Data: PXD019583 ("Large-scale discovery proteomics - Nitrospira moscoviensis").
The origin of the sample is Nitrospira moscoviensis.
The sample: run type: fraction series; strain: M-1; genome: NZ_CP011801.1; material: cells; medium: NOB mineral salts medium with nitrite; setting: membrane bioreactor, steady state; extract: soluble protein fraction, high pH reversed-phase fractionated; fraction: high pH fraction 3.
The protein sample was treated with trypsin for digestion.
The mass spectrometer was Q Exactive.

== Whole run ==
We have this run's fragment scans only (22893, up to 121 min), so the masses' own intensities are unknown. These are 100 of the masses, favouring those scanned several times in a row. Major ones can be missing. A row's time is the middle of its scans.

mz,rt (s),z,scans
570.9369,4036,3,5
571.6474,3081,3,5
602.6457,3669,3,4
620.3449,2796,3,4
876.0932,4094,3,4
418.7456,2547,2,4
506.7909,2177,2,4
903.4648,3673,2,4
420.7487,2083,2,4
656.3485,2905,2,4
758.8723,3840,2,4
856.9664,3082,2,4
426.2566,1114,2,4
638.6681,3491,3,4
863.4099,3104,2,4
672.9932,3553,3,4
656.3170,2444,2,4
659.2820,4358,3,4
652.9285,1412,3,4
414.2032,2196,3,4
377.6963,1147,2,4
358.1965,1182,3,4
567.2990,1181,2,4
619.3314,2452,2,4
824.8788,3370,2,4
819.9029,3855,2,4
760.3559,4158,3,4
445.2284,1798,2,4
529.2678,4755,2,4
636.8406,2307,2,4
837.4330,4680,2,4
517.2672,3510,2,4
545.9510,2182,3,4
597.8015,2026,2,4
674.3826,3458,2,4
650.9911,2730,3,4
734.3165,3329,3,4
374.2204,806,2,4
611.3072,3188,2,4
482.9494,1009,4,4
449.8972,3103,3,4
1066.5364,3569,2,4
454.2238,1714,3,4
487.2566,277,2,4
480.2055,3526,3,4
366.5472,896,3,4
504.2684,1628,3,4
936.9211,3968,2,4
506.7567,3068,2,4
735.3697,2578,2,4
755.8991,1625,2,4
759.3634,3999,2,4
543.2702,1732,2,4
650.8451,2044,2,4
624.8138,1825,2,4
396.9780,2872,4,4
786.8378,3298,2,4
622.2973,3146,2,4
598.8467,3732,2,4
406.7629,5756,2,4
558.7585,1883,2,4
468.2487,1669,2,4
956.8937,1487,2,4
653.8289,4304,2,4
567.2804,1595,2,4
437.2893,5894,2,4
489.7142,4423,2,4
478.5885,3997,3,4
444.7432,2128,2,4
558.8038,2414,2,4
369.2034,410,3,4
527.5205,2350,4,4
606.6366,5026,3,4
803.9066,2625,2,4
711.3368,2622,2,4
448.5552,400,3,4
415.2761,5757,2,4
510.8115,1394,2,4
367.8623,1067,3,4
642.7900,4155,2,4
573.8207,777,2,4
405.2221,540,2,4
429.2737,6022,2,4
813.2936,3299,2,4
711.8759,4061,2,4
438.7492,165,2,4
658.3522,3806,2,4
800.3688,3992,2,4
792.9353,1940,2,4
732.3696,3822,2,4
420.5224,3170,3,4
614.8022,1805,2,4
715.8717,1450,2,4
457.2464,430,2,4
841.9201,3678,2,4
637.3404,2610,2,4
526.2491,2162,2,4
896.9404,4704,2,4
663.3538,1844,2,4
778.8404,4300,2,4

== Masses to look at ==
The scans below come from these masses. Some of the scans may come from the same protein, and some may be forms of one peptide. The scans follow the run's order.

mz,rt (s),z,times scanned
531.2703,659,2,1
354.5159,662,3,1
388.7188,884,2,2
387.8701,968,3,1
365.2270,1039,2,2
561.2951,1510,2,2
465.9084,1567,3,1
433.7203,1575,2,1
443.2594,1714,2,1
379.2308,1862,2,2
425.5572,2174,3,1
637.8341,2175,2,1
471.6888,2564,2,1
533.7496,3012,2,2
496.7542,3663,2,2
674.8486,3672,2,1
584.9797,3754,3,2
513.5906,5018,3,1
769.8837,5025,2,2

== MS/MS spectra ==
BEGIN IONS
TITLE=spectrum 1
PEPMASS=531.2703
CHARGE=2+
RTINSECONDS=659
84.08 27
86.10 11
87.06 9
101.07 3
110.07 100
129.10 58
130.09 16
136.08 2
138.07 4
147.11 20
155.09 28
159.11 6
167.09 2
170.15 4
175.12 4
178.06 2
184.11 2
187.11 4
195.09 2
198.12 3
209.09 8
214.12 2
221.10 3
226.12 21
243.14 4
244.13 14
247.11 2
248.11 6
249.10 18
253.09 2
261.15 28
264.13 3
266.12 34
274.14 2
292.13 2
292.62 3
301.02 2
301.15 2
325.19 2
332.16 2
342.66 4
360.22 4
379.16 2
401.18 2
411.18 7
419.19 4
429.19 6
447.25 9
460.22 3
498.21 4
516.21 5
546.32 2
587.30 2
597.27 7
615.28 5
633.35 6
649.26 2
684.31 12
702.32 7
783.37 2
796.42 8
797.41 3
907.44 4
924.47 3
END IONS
Ion assignments:
147.11: y1+ +K
261.15: y2+ +N
360.22: y3+ +V
447.25: y4+ +S
546.32: y5+ +V
633.35: y6+ +S
796.42: y7+ +Y
924.47: y8+ +Q
266.12: b2+ +HQ
429.19: b3+ +Y
516.21: b4+ +S
615.28: b5+ +V
702.32: b6+ +S
129.10: y1-H2O+
130.09: y1-NH3+
243.14: y2-H2O+
244.13: y2-NH3+
907.44: y8-NH3+
248.11: b2-H2O+
249.10: b2-NH3+
411.18: b3-H2O+
498.21: b4-H2O+
597.27: b5-H2O+
684.31: b6-H2O+
342.66: b6-H2O++
783.37: b7-H2O+
159.11: int SV-CO
187.11: int SV
214.12: int VN
264.13: int QY-CO
274.14: int SVS
292.13: int QY
301.15: int SVN
379.16: int QYS
84.08: K-NH3 immonium
87.06: N immonium
101.07: Q immonium
110.07: H immonium
136.08: Y immonium
Hits:
* HQYSVSVNK (very strong, 99%)
From: Putative Sulfite reductase, contains SirA-like domain (NITMOv2_0334, A0A0K2G838)

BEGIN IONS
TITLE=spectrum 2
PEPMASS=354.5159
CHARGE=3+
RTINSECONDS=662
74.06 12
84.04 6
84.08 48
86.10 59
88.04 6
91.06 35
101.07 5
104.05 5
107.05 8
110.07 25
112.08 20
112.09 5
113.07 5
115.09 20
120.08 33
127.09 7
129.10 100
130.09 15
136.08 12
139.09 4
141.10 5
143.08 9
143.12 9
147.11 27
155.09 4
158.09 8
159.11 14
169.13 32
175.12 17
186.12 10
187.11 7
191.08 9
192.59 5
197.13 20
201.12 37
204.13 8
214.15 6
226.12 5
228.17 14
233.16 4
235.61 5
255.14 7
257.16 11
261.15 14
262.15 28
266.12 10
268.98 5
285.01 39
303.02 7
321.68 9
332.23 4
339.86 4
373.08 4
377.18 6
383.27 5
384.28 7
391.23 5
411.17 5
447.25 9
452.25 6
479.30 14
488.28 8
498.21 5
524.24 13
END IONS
Same neutral mass as scan 1, at another charge and at about the same time. Recurring here: scan 1's b2+, y1+, y2+ and y4+.
Ion assignments:
147.11: y1+ +K
74.06: y1++
261.15: y2+ +N
447.25: y4+ +SV
266.12: b2+ +HQ
129.10: y1-H2O+
130.09: y1-NH3+
411.17: b3-H2O+
498.21: b4-H2O+
84.04: Q-NH3 immonium
84.08: K-NH3 immonium
101.07: Q immonium
110.07: H immonium
136.08: Y immonium
Hits:
* HQYSVSVNK (strong, 90%)
From: Putative Sulfite reductase, contains SirA-like domain (NITMOv2_0334, A0A0K2G838)

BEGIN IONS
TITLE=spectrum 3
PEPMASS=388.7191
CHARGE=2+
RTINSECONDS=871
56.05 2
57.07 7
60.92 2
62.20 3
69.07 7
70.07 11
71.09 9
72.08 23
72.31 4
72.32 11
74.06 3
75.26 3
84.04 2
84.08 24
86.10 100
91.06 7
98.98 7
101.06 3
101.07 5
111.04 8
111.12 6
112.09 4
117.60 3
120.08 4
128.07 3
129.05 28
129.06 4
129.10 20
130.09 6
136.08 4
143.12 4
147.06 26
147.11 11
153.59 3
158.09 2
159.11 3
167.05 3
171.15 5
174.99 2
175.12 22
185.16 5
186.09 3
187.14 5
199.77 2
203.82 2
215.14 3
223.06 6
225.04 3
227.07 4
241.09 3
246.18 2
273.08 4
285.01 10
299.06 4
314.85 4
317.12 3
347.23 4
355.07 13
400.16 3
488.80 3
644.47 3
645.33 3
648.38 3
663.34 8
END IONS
Ion assignments:
147.11: y1+ +K
246.18: y2+ +V
347.23: y3+ +T
663.34: y6+ +GQM
129.10: y1-H2O+
130.09: y1-NH3+
645.33: y6-H2O+
143.12: a2+
72.08: V immonium
74.06: T immonium
84.04: Q-NH3 immonium
84.08: K-NH3 immonium
86.10: L/I immonium
101.07: Q immonium
Hits:
* IGQMTVK (strong, 95%)
From: Putative Sulfite reductase, contains SirA-like domain (NITMOv2_0334, A0A0K2G838)

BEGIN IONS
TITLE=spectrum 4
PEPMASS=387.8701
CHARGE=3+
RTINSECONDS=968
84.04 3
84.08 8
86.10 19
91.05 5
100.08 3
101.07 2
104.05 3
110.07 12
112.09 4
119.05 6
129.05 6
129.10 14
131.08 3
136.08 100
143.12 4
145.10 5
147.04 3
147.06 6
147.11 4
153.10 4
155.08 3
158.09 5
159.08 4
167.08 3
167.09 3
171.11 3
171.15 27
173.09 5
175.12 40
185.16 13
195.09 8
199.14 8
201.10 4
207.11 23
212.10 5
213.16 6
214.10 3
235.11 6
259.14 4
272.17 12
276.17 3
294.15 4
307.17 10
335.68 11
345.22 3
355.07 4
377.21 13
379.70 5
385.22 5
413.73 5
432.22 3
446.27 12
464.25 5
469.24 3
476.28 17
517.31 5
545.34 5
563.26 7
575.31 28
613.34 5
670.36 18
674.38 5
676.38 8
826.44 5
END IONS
Ion assignments:
175.12: y1+ +R
276.17: y2+ +T
377.21: y3+ +T
476.28: y4+ +V
613.34: y5+ +H
307.17: y5++
670.36: y6+ +G
335.68: y6++
385.22: y7++ +V
826.44: y8+ +G
413.73: y8++
464.25: y9++ +T
235.11: b2+ +YA
158.09: y1-NH3+
259.14: y2-NH3+
207.11: a2+
131.08: int TG-CO
145.10: int AT-CO
155.08: int AT-H2O
159.08: int TG
167.09: int GH-CO
173.09: int AT
195.09: int GH
294.15: int VGH
110.07: H immonium
112.09: R-NH3 immonium
136.08: Y immonium
Hits:
* YATGVGHVTTR (very strong, 99%)
From: Putative Sulfite reductase, contains SirA-like domain (NITMOv2_0334, A0A0K2G838)

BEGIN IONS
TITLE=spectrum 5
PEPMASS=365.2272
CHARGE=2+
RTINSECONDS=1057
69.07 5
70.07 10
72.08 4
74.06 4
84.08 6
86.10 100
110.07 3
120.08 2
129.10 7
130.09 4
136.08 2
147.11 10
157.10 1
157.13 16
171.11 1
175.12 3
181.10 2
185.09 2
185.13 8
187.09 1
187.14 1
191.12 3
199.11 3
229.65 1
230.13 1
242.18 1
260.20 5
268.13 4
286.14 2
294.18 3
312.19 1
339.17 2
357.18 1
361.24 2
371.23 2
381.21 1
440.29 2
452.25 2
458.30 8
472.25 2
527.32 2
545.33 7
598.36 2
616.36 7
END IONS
Ion assignments:
147.11: y1+ +K
260.20: y2+ +L
361.24: y3+ +T
458.30: y4+ +P
229.65: y4++
545.33: y5+ +S
616.36: y6+ +A
185.13: b2+ +IA
129.10: y1-H2O+
130.09: y1-NH3+
242.18: y2-H2O+
440.29: y4-H2O+
527.32: y5-H2O+
598.36: y6-H2O+
452.25: b5-H2O+
157.13: a2+
157.10: int SP-CO
171.11: int PT-CO
181.10: int PT-H2O
185.09: int SP
199.11: int PT
268.13: int SPT-H2O
286.14: int SPT
294.18: int PTL-H2O
312.19: int PTL
357.18: int ASPT
70.07: P immonium
74.06: T immonium
84.08: K-NH3 immonium
86.10: L/I immonium
Hits:
* IASPTLK (very strong, 99%)
From: Peptidase U62 (pmbA, A0A0K2GA68)

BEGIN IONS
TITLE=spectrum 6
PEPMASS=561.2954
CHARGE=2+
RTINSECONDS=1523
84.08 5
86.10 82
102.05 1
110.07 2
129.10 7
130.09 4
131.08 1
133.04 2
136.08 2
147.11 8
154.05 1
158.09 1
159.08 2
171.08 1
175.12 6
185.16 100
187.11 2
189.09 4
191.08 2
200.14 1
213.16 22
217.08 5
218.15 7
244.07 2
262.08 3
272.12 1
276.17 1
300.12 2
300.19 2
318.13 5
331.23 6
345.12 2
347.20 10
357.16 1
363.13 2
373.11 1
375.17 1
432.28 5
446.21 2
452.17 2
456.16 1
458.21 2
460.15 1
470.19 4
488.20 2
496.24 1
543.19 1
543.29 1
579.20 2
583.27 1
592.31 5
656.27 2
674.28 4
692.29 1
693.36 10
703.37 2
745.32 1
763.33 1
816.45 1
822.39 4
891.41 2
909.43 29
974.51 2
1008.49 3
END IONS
Ion assignments:
147.11: y1+ +K
218.15: y2+ +A
331.23: y3+ +L
432.28: y4+ +T
592.31: y5+ +C(+57.02)
693.36: y6+ +T
822.39: y7+ +E
909.43: y8+ +S
1008.49: y9+ +V
213.16: b2+ +LV
300.19: b3+ +S
129.10: y1-H2O+
130.09: y1-NH3+
200.14: y2-H2O+
891.41: y8-H2O+
446.21: y8-H2O++
496.24: y9-NH3++
185.16: a2+
187.11: int VS
189.09: int SE-CO
217.08: int SE
244.07: int TC(+57.02)-H2O
262.08: int TC(+57.02)
300.12: int SET-H2O
318.13: int SET
345.12: int TC(+57.02)T-H2O
357.16: int C(+57.02)TL-H2O
363.13: int TC(+57.02)T
375.17: int C(+57.02)TL
84.08: K-NH3 immonium
86.10: L/I immonium
102.05: E immonium
133.04: C(cam) immonium
Hits:
* LVSETC(+57.02)TLAK (very strong, 99%)
From: Peptidase U62 (pmbA, A0A0K2GA68)

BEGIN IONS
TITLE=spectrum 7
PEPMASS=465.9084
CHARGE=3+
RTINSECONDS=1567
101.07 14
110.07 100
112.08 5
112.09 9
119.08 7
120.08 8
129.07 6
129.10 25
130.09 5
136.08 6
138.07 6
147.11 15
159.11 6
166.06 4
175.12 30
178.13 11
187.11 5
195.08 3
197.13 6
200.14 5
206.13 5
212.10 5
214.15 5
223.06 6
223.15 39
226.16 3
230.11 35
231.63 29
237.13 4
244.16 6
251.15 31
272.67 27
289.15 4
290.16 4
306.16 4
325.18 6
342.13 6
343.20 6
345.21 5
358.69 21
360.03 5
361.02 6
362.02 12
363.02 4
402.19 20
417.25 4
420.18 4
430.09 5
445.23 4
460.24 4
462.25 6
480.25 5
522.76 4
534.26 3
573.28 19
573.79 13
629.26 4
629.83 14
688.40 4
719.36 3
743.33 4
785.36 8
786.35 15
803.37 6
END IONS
Ion assignments:
175.12: y1+ +R
231.63: y3++ +MR
289.15: y4++ +D
803.37: y6+ +PE
402.19: y6++
522.76: y8++ +QI
573.28: y9++ +T
629.83: y10++ +L
251.15: b2+ +HL
480.25: b4+ +TQ
445.23: y3-NH3+
785.36: y6-H2O+
786.35: y6-NH3+
462.25: b4-H2O+
223.15: a2+
212.10: int TQ-H2O
230.11: int TQ
325.18: int LTQ-H2O
342.13: int PED
343.20: int LTQ
101.07: Q immonium
110.07: H immonium
112.09: R-NH3 immonium
Hits:
* HLTQIPEDMRR (very strong, 99%)
From: Vitamin B12-dependent ribonucleotide reductase (nrdZ, A0A0K2GB93)

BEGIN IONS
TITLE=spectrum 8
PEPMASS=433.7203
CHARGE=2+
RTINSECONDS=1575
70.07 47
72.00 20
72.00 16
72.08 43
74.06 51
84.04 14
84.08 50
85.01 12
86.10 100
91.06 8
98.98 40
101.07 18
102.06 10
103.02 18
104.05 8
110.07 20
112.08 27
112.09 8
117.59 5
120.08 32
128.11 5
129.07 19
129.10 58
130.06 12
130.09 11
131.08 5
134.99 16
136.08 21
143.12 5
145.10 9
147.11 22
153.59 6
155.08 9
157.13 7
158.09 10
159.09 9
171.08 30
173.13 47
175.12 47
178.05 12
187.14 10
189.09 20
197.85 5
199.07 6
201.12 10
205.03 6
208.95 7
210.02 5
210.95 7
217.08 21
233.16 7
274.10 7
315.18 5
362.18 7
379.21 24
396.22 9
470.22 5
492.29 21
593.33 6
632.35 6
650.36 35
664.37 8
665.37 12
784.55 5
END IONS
Ion assignments:
175.12: y1+ +R
379.21: y3+ +GF
492.29: y4+ +I
593.33: y5+ +T
650.36: y6+ +G
217.08: b2+ +TD
274.10: b3+ +G
158.09: y1-NH3+
362.18: y3-NH3+
632.35: y6-H2O+
199.07: b2-H2O+
470.22: b5-H2O+
74.06: a1+
189.09: a2+
86.10: L/I immonium
112.09: R-NH3 immonium
120.08: F immonium
Hits:
* TDGTIGFR (very strong, 99%)
From: Putative Sulfite reductase, contains SirA-like domain (NITMOv2_0334, A0A0K2G838)

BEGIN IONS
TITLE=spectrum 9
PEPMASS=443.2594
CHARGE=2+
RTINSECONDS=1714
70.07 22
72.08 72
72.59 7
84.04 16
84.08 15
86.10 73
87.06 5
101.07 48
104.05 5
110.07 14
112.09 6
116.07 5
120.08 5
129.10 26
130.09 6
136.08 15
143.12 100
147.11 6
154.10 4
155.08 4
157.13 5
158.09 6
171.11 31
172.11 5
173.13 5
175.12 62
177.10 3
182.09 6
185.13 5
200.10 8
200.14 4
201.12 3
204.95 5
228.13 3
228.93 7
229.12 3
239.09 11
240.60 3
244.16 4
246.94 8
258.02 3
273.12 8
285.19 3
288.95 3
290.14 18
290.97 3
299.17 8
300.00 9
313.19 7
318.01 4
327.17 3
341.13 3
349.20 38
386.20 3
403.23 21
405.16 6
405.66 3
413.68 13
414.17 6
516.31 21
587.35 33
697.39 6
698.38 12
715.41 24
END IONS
Ion assignments:
175.12: y1+ +R
290.14: y2+ +D
403.23: y3+ +I
516.31: y4+ +L
587.35: y5+ +A
715.41: y6+ +Q
171.11: b2+ +AV
299.17: b3+ +Q
158.09: y1-NH3+
273.12: y2-NH3+
386.20: y3-NH3+
697.39: y6-H2O+
698.38: y6-NH3+
349.20: y6-H2O++
143.12: a2+
157.13: int AL-CO
172.11: int QA-CO
185.13: int AL
200.10: int QA
200.14: int VQ-CO
201.12: int ID-CO
228.13: int VQ
229.12: int ID
313.19: int QAL
72.08: V immonium
84.04: Q-NH3 immonium
86.10: L/I immonium
101.07: Q immonium
112.09: R-NH3 immonium
Hits:
* AVQALIDR (very strong, 99%)
From: D-arabinose 5-phosphate isomerase (kdsD, A0A0K2GFH1)

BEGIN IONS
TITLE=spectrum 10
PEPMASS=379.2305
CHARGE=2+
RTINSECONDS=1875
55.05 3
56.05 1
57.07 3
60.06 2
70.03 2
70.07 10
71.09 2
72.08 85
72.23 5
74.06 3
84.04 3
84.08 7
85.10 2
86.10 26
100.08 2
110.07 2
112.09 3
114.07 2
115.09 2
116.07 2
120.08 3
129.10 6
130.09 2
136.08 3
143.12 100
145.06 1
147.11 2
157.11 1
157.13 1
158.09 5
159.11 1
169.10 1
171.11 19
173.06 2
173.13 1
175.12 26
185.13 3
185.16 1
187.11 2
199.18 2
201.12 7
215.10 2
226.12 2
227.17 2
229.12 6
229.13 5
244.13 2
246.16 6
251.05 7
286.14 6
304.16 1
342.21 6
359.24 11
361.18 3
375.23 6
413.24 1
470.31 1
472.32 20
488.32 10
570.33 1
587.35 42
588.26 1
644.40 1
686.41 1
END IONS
Ion assignments:
175.12: y1+ +R
246.16: y2+ +A
359.24: y3+ +L
472.32: y4+ +L
587.35: y5+ +D
686.41: y6+ +V
171.11: b2+ +AV
286.14: b3+ +D
157.11: y1-H2O+
158.09: y1-NH3+
229.13: y2-NH3+
570.33: y5-NH3+
143.12: a2+
157.13: int LA-CO
185.13: int LA
187.11: int VD-CO
199.18: int LL-CO
201.12: int DL-CO
215.10: int VD
227.17: int LL
229.12: int DL
413.24: int DLLA
72.08: V immonium
86.10: L/I immonium
112.09: R-NH3 immonium
Hits:
* AVDLLAR (very strong, 99%)
From: D-arabinose 5-phosphate isomerase (kdsD, A0A0K2GFH1)

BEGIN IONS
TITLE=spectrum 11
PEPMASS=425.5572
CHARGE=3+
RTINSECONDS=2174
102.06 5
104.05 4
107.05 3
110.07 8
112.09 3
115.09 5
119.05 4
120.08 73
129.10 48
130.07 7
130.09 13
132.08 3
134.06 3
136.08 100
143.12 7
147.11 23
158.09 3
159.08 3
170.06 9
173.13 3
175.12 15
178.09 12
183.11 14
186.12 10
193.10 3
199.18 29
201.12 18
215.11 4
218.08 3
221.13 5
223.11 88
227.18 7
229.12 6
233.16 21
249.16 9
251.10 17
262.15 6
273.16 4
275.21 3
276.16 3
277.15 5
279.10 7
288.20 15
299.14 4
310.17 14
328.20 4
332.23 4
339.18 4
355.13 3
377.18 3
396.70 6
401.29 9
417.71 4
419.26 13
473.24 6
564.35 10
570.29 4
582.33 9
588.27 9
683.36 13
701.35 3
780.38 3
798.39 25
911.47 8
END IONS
Ion assignments:
147.11: y1+ +K
275.21: y2+ +K
332.23: y3+ +G
419.26: y4+ +S
582.33: y5+ +Y
683.36: y6+ +T
798.39: y7+ +D
911.47: y8+ +L
251.10: b2+ +SY
129.10: y1-H2O+
130.09: y1-NH3+
780.38: y7-H2O+
223.11: a2+
186.12: int GK
199.18: int LL-CO
201.12: int LD-CO
227.18: int LL
229.12: int LD
249.16: int YL-CO
273.16: int SGK
277.15: int YL
136.08: Y immonium
Hits:
* SYLLDTYSGKK (very strong, 99%)
From: Peptidase U62 (pmbA, A0A0K2GA68)

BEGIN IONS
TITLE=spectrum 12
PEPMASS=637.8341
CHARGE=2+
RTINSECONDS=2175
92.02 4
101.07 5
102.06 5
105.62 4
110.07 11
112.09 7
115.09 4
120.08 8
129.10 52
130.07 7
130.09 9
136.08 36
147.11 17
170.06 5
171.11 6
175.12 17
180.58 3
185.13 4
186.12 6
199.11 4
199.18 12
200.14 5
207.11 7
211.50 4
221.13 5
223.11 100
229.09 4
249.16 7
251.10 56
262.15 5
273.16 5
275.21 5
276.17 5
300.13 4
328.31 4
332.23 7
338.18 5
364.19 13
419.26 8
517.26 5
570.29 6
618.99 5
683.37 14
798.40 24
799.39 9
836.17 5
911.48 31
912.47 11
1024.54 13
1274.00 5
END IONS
Same neutral mass as scan 11, in a different charge state and at about the same time. Shared peaks include scan 11's b2+, y1+, y2+, y3+, y4+, y6+, y7+ and y8+.
Ion assignments:
147.11: y1+ +K
275.21: y2+ +K
332.23: y3+ +G
419.26: y4+ +S
683.37: y6+ +TY
798.40: y7+ +D
911.48: y8+ +L
251.10: b2+ +SY
364.19: b3+ +L
129.10: y1-H2O+
130.09: y1-NH3+
223.11: a2+
186.12: int GK
273.16: int SGK
136.08: Y immonium
Hits:
* SYLLDTYSGKK (very strong, 99%)
From: Peptidase U62 (pmbA, A0A0K2GA68)

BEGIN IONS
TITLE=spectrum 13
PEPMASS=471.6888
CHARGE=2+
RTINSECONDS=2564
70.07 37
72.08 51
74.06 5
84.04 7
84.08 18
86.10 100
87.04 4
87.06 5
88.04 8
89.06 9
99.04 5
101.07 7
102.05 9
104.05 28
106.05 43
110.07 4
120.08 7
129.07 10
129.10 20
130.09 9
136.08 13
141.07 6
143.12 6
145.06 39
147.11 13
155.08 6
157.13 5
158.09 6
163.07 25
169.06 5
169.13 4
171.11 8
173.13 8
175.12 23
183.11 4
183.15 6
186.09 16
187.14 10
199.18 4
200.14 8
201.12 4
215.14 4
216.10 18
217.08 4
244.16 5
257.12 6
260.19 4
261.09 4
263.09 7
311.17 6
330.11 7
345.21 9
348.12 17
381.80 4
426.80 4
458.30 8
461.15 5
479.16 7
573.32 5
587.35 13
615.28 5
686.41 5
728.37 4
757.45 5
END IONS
Ion assignments:
106.05: y1+ +S
163.07: y2+ +G
348.12: b3+ +MSE
479.16: b4+ +M
88.04: y1-H2O+
145.06: y2-H2O+
216.10: y3-H2O+
330.11: b3-H2O+
461.15: b4-H2O+
72.08: V immonium
84.04: E-H2O immonium
102.05: E immonium
104.05: M immonium
Hits:
* MSEMMVAGS (very strong, 99%)
From: Peptidase U62 (pmbA, A0A0K2GA68)

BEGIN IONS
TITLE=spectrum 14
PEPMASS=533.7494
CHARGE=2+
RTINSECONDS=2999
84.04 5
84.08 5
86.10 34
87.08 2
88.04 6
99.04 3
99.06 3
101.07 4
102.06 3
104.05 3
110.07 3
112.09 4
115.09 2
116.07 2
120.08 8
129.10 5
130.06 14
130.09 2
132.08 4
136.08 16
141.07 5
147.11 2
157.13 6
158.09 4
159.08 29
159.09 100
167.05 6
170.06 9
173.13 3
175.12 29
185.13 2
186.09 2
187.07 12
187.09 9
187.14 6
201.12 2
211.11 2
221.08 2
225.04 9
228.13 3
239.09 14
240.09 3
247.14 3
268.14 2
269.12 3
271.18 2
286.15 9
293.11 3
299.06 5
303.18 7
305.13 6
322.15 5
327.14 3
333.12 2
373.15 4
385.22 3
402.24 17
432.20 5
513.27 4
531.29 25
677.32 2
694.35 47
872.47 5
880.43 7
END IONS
Ion assignments:
175.12: y1+ +R
303.18: y2+ +Q
402.24: y3+ +V
531.29: y4+ +E
694.35: y5+ +Y
880.43: y6+ +W
187.07: b2+ +DA
373.15: b3+ +W
158.09: y1-NH3+
286.15: y2-NH3+
385.22: y3-NH3+
513.27: y4-H2O+
677.32: y5-NH3+
432.20: y6-NH3++
88.04: a1+
159.08: a2+
228.13: int VQ
293.11: int YE
84.04: E-H2O immonium
101.07: Q immonium
102.06: E immonium
112.09: R-NH3 immonium
136.08: Y immonium
159.09: W immonium
Hits:
* DAWYEVQR (very strong, 99%)
From: Peptidase U62 (pmbA, A0A0K2GA68)

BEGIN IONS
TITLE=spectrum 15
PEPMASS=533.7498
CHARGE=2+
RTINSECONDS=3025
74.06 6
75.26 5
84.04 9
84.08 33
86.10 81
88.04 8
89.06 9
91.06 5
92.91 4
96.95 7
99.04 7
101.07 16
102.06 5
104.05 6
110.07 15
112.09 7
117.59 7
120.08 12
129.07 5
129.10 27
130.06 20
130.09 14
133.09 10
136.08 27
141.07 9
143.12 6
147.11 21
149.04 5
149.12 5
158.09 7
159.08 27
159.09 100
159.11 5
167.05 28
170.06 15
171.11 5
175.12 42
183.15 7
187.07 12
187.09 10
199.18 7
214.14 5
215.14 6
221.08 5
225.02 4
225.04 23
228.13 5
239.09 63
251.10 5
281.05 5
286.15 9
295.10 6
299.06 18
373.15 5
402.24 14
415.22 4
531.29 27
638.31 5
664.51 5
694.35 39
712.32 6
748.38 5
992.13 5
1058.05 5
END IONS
Same precursor as scan 14 and at about the same time. The peaks in common include that scan's b2+, b3+, y1+, y3+, y4+ and y5+.
Ion assignments:
175.12: y1+ +R
402.24: y3+ +VQ
531.29: y4+ +E
694.35: y5+ +Y
187.07: b2+ +DA
373.15: b3+ +W
158.09: y1-NH3+
286.15: y2-NH3+
88.04: a1+
159.08: a2+
84.04: E-H2O immonium
101.07: Q immonium
102.06: E immonium
112.09: R-NH3 immonium
136.08: Y immonium
159.09: W immonium
Hits:
* DAWYEVQR (very strong, 99%)
From: Peptidase U62 (pmbA, A0A0K2GA68)

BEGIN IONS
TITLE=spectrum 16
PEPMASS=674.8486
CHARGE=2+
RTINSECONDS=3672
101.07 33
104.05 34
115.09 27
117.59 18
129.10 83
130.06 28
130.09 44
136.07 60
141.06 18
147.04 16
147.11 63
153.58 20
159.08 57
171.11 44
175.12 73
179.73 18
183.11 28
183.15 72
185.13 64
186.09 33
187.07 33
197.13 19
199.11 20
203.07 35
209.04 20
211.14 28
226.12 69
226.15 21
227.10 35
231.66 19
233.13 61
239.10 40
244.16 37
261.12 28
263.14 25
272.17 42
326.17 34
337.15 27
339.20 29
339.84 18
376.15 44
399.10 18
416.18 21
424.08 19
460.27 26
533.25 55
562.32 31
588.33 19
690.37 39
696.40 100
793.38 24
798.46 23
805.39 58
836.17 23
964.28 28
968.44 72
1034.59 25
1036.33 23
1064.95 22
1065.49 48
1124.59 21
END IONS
Ion assignments:
147.11: y1+ +K
460.27: y4+ +EAL
690.37: y6+ +TE
805.39: y7+ +D
968.44: y8+ +Y
1065.49: y9+ +P
533.25: y9++
171.11: b2+ +LG
129.10: y1-H2O+
130.09: y1-NH3+
376.15: int PYD
136.07: Y immonium
Hits:
* LGIPYDTEEALK (very strong, 99%)
From: Vitamin B12-dependent ribonucleotide reductase (nrdZ, A0A0K2GB93)

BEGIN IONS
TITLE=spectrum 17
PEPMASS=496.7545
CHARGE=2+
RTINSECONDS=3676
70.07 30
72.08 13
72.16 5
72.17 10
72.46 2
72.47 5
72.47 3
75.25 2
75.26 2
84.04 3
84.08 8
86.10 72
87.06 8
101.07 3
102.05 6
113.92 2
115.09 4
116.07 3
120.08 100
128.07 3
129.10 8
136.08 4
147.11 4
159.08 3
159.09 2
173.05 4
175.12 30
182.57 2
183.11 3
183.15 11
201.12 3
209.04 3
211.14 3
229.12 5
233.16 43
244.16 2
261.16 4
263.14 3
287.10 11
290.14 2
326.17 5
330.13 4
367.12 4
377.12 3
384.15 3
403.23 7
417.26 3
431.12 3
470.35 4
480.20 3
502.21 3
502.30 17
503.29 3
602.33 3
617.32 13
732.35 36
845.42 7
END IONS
Ion assignments:
175.12: y1+ +R
290.14: y2+ +D
403.23: y3+ +L
502.30: y4+ +V
617.32: y5+ +D
732.35: y6+ +D
845.42: y7+ +L
261.16: b2+ +FL
233.16: a2+
201.12: int LD-CO
229.12: int LD
330.13: int DDV
72.08: V immonium
86.10: L/I immonium
120.08: F immonium
Hits:
* FLDDVLDR (very strong, 99%)
From: Vitamin B12-dependent ribonucleotide reductase (nrdZ, A0A0K2GB93)

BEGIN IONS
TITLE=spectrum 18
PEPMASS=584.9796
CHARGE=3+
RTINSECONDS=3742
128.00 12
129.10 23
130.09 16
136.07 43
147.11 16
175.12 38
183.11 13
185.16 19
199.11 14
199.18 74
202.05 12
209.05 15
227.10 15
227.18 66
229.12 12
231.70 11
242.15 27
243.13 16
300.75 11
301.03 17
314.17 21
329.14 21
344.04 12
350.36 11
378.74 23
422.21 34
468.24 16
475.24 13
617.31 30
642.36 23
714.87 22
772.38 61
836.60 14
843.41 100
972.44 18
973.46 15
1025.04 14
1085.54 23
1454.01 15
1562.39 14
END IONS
Ion assignments:
175.12: y1+ +R
475.24: y3+ +HY
617.31: y5+ +AA
843.41: y7+ +PE
422.21: y7++
972.44: y8+ +E
1085.54: y9+ +L
227.18: b2+ +IL
199.18: a2+
199.11: int EP-CO
227.10: int EP
242.15: int LQ
243.13: int LE
314.17: int EAL
329.14: int QEA
136.07: Y immonium
Hits:
* ILLQEALEPEAAHYR (very strong, 99%)
From: Putative Sulfite reductase, contains SirA-like domain (NITMOv2_0334, A0A0K2G838)

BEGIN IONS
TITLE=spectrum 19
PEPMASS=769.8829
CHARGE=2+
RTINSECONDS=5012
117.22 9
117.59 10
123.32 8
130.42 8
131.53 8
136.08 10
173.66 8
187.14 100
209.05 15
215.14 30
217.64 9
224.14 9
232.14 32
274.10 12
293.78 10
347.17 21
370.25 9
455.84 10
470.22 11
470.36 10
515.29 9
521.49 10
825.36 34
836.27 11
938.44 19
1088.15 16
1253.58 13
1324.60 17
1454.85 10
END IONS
Ion assignments:
232.14: y2+ +GR
347.17: y3+ +D
825.36: y7+
938.44: y8+ +I
1253.58: y11+ +SDL
215.14: b2+ +TI
470.22: b5-H2O+
187.14: a2+
274.10: int ASD
136.08: Y immonium
Hits:
* TIASDLITVYDDGR (strong, 90%)
From: Peptidase U62 (pmbA, A0A0K2GA68)

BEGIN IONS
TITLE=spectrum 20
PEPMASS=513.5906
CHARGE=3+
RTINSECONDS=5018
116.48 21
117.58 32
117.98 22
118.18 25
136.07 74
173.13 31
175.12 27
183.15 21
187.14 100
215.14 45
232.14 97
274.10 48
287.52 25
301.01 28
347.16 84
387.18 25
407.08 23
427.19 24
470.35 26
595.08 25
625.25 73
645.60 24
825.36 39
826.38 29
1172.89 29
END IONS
Same neutral mass as scan 19, in a different charge state and at about the same time. Shared peaks include that scan's b2+, y2+, y3+ and y7+.
Ion assignments:
175.12: y1+ +R
232.14: y2+ +G
347.16: y3+ +D
625.25: y5+ +YD
825.36: y7+ +TV
215.14: b2+ +TI
187.14: a2+
274.10: int ASD
387.18: int IASD
136.07: Y immonium
Hits:
* TIASDLITVYDDGR (strong, 90%)
From: Peptidase U62 (pmbA, A0A0K2GA68)

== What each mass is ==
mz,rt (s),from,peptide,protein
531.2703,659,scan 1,HQYSVSVNK,"Putative Sulfite reductase, contains SirA-like domain (A0A0K2G838)"
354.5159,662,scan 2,HQYSVSVNK,"Putative Sulfite reductase, contains SirA-like domain (A0A0K2G838)"
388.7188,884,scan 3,IGQMTVK,"Putative Sulfite reductase, contains SirA-like domain (A0A0K2G838)"
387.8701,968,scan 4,YATGVGHVTTR,"Putative Sulfite reductase, contains SirA-like domain (A0A0K2G838)"
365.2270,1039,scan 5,IASPTLK,pmbA
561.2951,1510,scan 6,LVSETC(+57.02)TLAK,pmbA
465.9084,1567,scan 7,HLTQIPEDMRR,nrdZ
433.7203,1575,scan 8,TDGTIGFR,"Putative Sulfite reductase, contains SirA-like domain (A0A0K2G838)"
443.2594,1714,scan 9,AVQALIDR,kdsD
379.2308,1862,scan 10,AVDLLAR,kdsD
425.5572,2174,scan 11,SYLLDTYSGKK,pmbA
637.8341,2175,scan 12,SYLLDTYSGKK,pmbA
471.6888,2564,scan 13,MSEMMVAGS,pmbA
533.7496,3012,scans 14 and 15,DAWYEVQR,pmbA
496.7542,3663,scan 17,FLDDVLDR,nrdZ
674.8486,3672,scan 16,LGIPYDTEEALK,nrdZ
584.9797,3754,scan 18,ILLQEALEPEAAHYR,"Putative Sulfite reductase, contains SirA-like domain (A0A0K2G838)"
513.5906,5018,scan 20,TIASDLITVYDDGR,pmbA
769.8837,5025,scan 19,TIASDLITVYDDGR,pmbA

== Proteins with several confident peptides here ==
- Scans 1, 2, 3, 4, 8 and 18: 5 peptides of Putative Sulfite reductase, contains SirA-like domain (NITMOv2_0334, A0A0K2G838). These scans cover residues 89-99, 204-211, 512-518, 625-633 and 810-824 of its 832 residues.
- Scans 5, 6, 11, 12, 13, 14, 15, 19 and 20: 6 peptides of Peptidase U62 (pmbA, A0A0K2GA68). These scans cover residues 92-101, 206-213, 285-298, 328-338 and 446-461 of its 461 residues.
- Scans 7, 16 and 17: 3 peptides of Vitamin B12-dependent ribonucleotide reductase (nrdZ, A0A0K2GB93). These scans cover residues 321-328, 360-371 and 488-498 of its 577 residues.
- Scans 9 and 10: 2 peptides of D-arabinose 5-phosphate isomerase (kdsD, A0A0K2GFH1). These scans cover residues 39-46 and 54-60 of its 342 residues.